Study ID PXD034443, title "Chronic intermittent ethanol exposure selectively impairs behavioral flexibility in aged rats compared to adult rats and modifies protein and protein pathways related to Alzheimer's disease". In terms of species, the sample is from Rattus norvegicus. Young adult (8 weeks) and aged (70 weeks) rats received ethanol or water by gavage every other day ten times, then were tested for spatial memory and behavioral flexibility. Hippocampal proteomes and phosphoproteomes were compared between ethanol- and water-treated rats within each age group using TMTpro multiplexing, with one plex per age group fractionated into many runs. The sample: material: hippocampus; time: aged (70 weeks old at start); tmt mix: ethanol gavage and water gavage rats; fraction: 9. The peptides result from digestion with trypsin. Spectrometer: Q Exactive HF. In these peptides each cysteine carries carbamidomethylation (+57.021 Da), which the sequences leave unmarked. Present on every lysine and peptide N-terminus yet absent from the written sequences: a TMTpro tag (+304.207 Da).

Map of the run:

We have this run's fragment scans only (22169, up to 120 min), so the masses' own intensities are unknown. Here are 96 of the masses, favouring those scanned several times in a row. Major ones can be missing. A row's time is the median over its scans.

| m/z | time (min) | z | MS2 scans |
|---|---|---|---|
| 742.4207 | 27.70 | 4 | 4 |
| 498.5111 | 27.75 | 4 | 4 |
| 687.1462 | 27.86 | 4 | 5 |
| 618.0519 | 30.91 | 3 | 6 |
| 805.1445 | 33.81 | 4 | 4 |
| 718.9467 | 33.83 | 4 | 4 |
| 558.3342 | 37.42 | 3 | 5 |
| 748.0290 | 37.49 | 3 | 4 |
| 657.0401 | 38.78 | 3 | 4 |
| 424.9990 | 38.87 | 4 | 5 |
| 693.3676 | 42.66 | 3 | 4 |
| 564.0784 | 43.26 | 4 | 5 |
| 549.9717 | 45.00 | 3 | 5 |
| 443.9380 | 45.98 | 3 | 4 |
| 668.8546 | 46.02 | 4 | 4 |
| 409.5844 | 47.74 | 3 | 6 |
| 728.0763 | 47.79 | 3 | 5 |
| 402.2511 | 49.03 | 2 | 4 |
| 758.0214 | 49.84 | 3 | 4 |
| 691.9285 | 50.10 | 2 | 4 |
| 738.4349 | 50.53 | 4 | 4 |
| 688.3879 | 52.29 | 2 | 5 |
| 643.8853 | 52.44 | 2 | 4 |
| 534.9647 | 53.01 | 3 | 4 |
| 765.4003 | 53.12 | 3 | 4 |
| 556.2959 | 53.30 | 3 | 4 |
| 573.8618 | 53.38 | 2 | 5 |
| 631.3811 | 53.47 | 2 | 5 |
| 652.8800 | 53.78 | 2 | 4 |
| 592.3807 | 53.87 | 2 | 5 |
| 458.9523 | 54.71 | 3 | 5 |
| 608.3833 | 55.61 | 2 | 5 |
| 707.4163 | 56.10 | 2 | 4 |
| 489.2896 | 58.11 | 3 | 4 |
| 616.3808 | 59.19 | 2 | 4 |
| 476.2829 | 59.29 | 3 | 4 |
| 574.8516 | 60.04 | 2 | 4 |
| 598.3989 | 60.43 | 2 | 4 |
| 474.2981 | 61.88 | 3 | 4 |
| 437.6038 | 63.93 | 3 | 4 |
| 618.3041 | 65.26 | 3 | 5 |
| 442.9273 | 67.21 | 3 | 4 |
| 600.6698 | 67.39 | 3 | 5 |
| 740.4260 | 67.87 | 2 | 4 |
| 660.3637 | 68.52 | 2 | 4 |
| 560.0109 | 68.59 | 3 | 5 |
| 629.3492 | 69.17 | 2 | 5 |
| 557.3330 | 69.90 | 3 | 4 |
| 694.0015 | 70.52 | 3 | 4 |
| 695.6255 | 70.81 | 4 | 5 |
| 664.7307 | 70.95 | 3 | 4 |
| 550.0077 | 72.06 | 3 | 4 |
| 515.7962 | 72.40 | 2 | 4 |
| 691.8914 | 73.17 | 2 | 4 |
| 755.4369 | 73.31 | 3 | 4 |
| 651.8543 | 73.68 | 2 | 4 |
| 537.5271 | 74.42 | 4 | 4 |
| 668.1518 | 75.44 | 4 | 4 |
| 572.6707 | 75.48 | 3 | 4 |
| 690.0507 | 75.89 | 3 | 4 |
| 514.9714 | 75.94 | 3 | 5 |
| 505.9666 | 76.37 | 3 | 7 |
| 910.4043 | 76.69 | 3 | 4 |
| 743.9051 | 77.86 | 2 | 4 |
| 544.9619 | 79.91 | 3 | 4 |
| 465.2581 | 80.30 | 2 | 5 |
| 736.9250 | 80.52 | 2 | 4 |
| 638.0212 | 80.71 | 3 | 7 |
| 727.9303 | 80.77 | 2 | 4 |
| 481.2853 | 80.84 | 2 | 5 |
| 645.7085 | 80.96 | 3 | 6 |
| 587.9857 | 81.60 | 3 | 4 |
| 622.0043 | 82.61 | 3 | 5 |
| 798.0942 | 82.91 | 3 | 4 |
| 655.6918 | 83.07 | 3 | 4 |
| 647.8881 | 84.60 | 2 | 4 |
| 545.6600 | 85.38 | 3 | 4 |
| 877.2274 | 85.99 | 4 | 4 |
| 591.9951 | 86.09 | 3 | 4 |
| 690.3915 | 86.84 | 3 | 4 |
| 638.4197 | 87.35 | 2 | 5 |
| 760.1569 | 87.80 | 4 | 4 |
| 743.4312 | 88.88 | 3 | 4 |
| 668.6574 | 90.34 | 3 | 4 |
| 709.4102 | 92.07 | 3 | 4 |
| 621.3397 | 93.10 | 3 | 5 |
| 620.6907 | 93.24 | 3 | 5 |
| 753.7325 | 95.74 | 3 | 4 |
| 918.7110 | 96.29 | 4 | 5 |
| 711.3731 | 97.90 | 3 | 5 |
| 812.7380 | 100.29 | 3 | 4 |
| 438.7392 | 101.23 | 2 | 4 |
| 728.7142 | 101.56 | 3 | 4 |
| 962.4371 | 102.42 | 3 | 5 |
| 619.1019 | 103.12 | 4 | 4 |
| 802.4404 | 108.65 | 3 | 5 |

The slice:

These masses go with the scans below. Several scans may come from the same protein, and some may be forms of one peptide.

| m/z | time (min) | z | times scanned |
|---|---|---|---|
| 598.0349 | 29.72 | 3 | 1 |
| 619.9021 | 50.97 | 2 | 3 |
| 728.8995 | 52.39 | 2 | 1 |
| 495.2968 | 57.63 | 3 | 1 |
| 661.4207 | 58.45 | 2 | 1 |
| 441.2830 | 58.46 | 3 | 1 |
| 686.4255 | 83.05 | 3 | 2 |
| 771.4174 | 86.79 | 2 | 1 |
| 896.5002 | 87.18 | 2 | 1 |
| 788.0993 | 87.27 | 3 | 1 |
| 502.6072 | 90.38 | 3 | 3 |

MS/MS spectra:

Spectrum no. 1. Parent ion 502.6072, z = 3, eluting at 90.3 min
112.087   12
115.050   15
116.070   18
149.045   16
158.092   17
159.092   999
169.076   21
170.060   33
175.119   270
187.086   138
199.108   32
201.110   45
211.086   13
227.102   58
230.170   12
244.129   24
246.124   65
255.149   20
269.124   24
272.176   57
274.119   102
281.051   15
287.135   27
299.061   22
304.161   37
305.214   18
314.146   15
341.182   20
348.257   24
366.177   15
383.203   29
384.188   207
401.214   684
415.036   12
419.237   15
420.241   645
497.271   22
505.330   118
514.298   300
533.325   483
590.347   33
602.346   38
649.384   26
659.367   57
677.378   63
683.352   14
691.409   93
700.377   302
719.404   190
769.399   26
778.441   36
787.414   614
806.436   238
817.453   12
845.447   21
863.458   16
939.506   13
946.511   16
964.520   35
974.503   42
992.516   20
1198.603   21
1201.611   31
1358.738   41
Sequence: DIWSWIPER, firm, 99%
Marked peaks:
- imm(W), 159.092
- y3+, 401.214
- b1+, 420.241
- y6+, 787.414
- b2+, 533.325
- y5+, 700.377
- y4+, 514.298
- y1+, 175.119
- b4+, 806.436
- y3-NH3+, 384.188
- b3+, 719.404
- a2+, 505.330
- internal-WS, 274.119
- a3+, 691.409
- internal-WS-CO, 246.124
- internal-PE, 227.102
- y3++, 201.110
- b5-H2O+, 974.503
- y2+, 304.161
- a4+, 778.441
- a5+, 964.520
- internal-PE-CO, 199.108
- y3-H2O+, 383.203
- y2-NH3+, 287.135
- y6-H2O+, 769.399
- y4-NH3+, 497.271
- b5+, 992.516
- whole tag, 305.214
- y1-NH3+, 158.092
- y5-NH3+, 683.352
- imm(R-NH3), 112.087

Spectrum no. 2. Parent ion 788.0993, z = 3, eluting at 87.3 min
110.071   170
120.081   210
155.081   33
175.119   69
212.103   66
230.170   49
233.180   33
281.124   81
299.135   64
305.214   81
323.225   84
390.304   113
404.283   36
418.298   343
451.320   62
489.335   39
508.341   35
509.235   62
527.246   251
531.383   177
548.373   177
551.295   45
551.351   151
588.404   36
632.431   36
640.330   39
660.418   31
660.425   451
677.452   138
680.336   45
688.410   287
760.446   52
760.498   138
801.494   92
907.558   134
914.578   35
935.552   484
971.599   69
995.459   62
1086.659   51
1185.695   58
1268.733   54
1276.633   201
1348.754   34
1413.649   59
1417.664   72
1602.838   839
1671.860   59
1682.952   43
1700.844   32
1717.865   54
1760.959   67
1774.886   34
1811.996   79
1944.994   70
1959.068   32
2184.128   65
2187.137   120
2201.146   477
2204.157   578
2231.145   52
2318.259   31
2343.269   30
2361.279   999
Sequence: no reliable match

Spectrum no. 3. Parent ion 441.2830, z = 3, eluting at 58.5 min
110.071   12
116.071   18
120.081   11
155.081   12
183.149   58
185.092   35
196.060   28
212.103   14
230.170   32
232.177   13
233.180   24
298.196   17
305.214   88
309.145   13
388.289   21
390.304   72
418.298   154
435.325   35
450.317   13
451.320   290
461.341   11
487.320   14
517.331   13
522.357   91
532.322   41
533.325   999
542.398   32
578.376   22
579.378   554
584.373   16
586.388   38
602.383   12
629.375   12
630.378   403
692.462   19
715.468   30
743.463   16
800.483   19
Sequence: LDPIGAK, firm, 99%
Marked peaks:
- b2+, 533.325
- y3+, 579.378
- b3+, 630.378
- y1+, 451.320
- b1+, 418.298
- y2+, 522.357
- whole tag, 305.214
- a1+, 390.304
- a4+, 715.468
- b5+, 800.483
- y4+, 692.462
- b4+, 743.463
- a3+, 602.383

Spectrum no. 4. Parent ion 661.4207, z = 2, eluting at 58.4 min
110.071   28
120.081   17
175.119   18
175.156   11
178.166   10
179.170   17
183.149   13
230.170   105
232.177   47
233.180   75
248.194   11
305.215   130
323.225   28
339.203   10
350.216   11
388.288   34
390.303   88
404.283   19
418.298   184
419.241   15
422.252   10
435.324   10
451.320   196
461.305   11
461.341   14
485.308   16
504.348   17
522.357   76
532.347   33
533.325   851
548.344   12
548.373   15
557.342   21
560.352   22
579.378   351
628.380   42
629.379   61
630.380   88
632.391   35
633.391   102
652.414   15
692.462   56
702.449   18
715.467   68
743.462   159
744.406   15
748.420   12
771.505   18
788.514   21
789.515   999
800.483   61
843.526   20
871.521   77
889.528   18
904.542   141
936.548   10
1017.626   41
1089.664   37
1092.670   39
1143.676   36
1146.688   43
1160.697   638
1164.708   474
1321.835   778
The same neutral mass as scan 3, at another charge and at about the same time. Shared peaks include scan 3's b2+, b3+, b4+, b5+, y1+, y2+, y3+ and y4+.
Sequence: LDPIGAK, firm, 99%
Marked peaks:
- y5+, 789.515
- b2+, 533.325
- parent+, 1321.835
- y3+, 579.378
- y1+, 451.320
- b1+, 418.298
- b4+, 743.462
- y6+, 904.542
- whole tag, 305.215
- a1+, 390.303
- b3+, 630.380
- b6+, 871.521
- y2+, 522.357
- a4+, 715.467
- b5+, 800.483
- y4+, 692.462
- a6+, 843.526
- y2-H2O+, 504.348
- parent-H2O++, 652.414
- internal-PIGA, 339.203

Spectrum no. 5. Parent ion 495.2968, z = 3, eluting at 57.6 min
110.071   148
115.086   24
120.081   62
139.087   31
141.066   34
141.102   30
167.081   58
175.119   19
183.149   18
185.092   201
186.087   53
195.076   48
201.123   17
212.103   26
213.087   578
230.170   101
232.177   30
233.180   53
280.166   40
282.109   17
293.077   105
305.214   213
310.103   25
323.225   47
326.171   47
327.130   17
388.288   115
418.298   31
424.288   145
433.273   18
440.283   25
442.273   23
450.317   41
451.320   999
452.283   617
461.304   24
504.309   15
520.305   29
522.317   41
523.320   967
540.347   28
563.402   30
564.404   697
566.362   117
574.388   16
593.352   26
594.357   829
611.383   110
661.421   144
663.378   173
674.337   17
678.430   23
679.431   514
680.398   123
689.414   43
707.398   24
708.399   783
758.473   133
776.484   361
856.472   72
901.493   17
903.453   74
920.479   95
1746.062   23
Sequence: FAANPDLK, firm, 99%
Marked peaks:
- y1+, 451.320
- b2+, 523.320
- b3+, 594.357
- b4+, 708.399
- y2+, 564.404
- b1+, 452.283
- internal-PD, 213.087
- y3+, 679.431
- y4+, 776.484
- whole tag, 305.214
- internal-PD-CO, 185.092
- a1+, 424.288
- y3-H2O+, 661.421
- y4-H2O+, 758.473
- a3+, 566.362
- b6+, 920.479
- b6-NH3+, 903.453
- imm(F), 120.081
- internal-AN, 186.087
- internal-PDL, 326.171
- internal-NP, 212.103
- internal-NPD, 327.130

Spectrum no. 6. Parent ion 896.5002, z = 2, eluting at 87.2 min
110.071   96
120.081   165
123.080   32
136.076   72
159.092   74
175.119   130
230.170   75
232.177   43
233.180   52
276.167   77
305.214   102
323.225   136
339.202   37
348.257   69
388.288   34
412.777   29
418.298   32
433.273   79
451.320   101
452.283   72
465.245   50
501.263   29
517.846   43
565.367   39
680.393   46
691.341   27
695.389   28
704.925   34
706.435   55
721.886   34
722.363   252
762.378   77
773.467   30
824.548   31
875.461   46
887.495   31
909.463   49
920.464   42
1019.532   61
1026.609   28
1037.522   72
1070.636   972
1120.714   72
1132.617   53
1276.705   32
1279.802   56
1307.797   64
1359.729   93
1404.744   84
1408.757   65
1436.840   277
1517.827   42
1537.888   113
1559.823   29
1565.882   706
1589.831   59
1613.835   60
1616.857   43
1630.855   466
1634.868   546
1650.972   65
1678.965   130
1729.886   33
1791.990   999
Sequence: QSSDPTVLWSLVR, firm, 99%
Marked peaks:
- parent+, 1791.990
- y9+, 1070.636
- b4+, 722.363
- y1+, 175.119
- whole tag, 305.214
- y12+, 1359.729
- b1+, 433.273
- imm(W), 159.092
- b7+, 1019.532
- b8+, 1132.617
- b6+, 920.464
- parent-H2O++, 887.495
- y6+, 773.467

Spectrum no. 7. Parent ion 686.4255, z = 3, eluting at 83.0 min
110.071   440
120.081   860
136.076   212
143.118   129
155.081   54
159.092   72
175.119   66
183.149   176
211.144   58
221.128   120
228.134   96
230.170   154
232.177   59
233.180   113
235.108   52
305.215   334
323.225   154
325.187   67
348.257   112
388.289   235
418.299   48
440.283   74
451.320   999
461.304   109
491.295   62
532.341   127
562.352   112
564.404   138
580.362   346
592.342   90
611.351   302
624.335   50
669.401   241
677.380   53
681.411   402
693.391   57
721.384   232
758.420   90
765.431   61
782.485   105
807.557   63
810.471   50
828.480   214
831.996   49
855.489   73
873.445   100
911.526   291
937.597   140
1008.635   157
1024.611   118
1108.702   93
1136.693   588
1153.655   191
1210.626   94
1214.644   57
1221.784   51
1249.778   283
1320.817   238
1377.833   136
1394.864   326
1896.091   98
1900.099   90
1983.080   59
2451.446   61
Sequence: VQHLELELNLLK, firm, 99%
Marked peaks:
- y1+, 451.320
- imm(H), 110.071
- whole tag, 305.215
- b5+, 911.526
- b3+, 669.401
- b7+, 1153.655
- y2+, 564.404
- b2+, 532.341
- b6+, 1024.611
- b4+, 782.485

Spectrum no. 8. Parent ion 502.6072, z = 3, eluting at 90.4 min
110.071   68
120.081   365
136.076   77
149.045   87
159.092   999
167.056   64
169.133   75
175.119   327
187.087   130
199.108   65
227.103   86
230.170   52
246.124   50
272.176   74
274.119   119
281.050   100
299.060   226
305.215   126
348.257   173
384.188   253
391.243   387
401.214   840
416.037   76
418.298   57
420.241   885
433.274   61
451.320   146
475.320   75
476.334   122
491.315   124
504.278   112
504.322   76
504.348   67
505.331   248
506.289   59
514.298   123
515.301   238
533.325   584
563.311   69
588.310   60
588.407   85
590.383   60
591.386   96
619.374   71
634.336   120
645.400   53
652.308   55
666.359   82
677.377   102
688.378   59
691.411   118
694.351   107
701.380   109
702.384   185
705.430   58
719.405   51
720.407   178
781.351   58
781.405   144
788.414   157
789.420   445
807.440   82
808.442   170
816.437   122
Same precursor as scan 1 and at about the same time. The peaks in common include that scan's b1+, b2+, b3+, y1+, y3+ and y4+.
Sequence: DIWSWIPER, firm, 99%
Marked peaks:
- imm(W), 159.092
- b1+, 420.241
- y3+, 401.214
- b2+, 533.325
- y1+, 175.119
- y3-NH3+, 384.188
- a2+, 505.331
- whole tag, 305.215
- y4+, 514.298
- internal-WS, 274.119
- a3+, 691.411
- internal-PE, 227.103
- internal-PE-CO, 199.108
- b3+, 719.405
- internal-WS-CO, 246.124

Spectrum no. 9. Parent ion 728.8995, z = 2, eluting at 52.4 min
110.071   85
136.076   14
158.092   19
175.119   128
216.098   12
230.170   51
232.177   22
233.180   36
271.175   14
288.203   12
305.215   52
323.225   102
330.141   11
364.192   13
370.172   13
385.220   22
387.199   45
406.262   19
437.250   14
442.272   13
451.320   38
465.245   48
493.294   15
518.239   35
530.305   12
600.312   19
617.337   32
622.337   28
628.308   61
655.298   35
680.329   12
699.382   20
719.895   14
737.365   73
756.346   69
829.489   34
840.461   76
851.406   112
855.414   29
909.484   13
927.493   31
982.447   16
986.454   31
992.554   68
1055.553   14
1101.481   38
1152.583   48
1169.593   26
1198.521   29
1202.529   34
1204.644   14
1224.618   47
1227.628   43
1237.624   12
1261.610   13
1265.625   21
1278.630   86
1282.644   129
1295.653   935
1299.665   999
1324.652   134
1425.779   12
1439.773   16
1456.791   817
Sequence: CYVLSQNLR, good, 90%
Marked peaks:
- parent+, 1456.791
- y1+, 175.119
- b4+, 840.461
- y8+, 992.554
- b2+, 628.308
- whole tag, 305.215
- b1+, 465.245
- y7+, 829.489
- y5+, 617.337
- b5+, 927.493
- b7+, 1169.593
- y3-NH3+, 385.220
- a3+, 699.382
- a2+, 600.312
- y1-NH3+, 158.092
- imm(Y), 136.076
- y2-NH3+, 271.175
- parent-H2O++, 719.895
- a1+, 437.250
- b6+, 1055.553
- b5-H2O+, 909.484
- y2+, 288.203
- y4+, 530.305
Probable co-eluting peptide: TSEDNMTDMVTHMPDR (3+, m/z 728.66): y3+ 387.199, b2+ 493.294, y4+ 518.239, b3+ 622.337, y5+ 655.298, b4+ 737.365, y6+ 756.346, b5+ 851.406, y7+ 855.414, b6+ 982.447, y8+ 986.454, y9+ 1101.481, b8+ 1198.521, y10+ 1202.529

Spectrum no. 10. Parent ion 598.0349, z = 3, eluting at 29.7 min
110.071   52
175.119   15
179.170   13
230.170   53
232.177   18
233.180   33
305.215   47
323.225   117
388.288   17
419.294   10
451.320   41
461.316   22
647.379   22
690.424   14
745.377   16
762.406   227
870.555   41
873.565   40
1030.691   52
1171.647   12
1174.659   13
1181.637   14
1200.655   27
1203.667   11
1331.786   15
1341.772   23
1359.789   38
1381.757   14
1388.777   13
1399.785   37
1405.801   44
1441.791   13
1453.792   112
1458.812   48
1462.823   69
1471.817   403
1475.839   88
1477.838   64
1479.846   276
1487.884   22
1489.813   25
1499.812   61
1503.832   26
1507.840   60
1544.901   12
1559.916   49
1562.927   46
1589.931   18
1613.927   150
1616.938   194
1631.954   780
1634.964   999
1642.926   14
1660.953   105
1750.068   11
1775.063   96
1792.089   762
Sequence: RGEDFKK, good, 90%
Marked peaks:
- parent+, 1792.089
- b4+, 762.406
- y3+, 1030.691
- whole tag, 305.215
- y1+, 451.320
- b6+, 1341.772
- b1+, 461.316
- b3+, 647.379
- b4-NH3+, 745.377
- y6+, 1331.786

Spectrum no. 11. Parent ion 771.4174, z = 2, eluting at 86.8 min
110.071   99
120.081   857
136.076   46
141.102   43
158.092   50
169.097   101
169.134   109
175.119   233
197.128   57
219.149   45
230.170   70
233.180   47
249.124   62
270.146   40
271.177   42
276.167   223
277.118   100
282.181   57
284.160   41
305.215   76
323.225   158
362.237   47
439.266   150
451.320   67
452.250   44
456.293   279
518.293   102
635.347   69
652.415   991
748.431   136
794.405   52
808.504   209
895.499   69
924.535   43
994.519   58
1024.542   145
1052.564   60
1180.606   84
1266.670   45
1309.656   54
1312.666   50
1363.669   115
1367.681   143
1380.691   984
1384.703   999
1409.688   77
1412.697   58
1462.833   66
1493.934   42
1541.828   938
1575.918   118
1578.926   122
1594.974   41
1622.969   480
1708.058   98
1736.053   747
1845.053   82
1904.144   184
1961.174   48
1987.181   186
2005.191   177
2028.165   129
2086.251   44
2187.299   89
Sequence: GWSIFELETR, firm, 99%
Marked peaks:
- parent+, 1541.828
- imm(F), 120.081
- y1+, 175.119
- y2+, 276.167
- b6+, 1024.542
- b4+, 748.431
- y4+, 518.293
- y9+, 1180.606
- whole tag, 305.215
- b3+, 635.347
- b5+, 895.499
- y8+, 994.519
- y6+, 794.405
- y1-NH3+, 158.092
- b1+, 362.237
- b8+, 1266.670

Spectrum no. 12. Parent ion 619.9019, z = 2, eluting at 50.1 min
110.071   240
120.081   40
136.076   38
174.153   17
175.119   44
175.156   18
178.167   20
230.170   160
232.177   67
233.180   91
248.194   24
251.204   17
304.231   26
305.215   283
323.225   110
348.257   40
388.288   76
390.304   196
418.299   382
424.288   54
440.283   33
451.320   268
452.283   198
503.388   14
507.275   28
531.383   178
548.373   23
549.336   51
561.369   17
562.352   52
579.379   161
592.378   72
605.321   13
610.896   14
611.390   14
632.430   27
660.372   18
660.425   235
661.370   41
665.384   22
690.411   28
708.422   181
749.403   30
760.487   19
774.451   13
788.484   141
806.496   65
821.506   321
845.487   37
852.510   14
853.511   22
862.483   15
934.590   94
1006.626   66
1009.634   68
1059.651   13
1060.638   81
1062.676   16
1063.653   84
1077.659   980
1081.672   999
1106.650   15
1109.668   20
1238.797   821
Sequence: unassigned

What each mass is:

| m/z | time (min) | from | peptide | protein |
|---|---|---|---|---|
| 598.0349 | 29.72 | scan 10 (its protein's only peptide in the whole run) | RGEDFKK | Ubxn4 (rests on one peptide) |
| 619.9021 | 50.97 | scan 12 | unknown | - |
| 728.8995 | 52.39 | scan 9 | CYVLSQNLR | Itga6 |
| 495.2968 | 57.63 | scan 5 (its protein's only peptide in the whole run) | FAANPDLK | Adpgk (rests on one peptide) |
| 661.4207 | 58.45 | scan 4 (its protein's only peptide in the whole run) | LDPIGAK | Grpel1 (rests on one peptide) |
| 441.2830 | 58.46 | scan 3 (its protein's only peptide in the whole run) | LDPIGAK | Grpel1 (rests on one peptide) |
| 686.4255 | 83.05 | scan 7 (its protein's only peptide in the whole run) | VQHLELELNLLK | Sun1 (rests on one peptide) |
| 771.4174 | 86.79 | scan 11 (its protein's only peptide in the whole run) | GWSIFELETR | Il1rapl1 (rests on one peptide) |
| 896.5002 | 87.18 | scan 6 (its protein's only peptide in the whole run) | QSSDPTVLWSLVR | Pcnx3 (rests on one peptide) |
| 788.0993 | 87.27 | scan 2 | unknown | - |
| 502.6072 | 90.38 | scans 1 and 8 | DIWSWIPER | Tbc1d24 |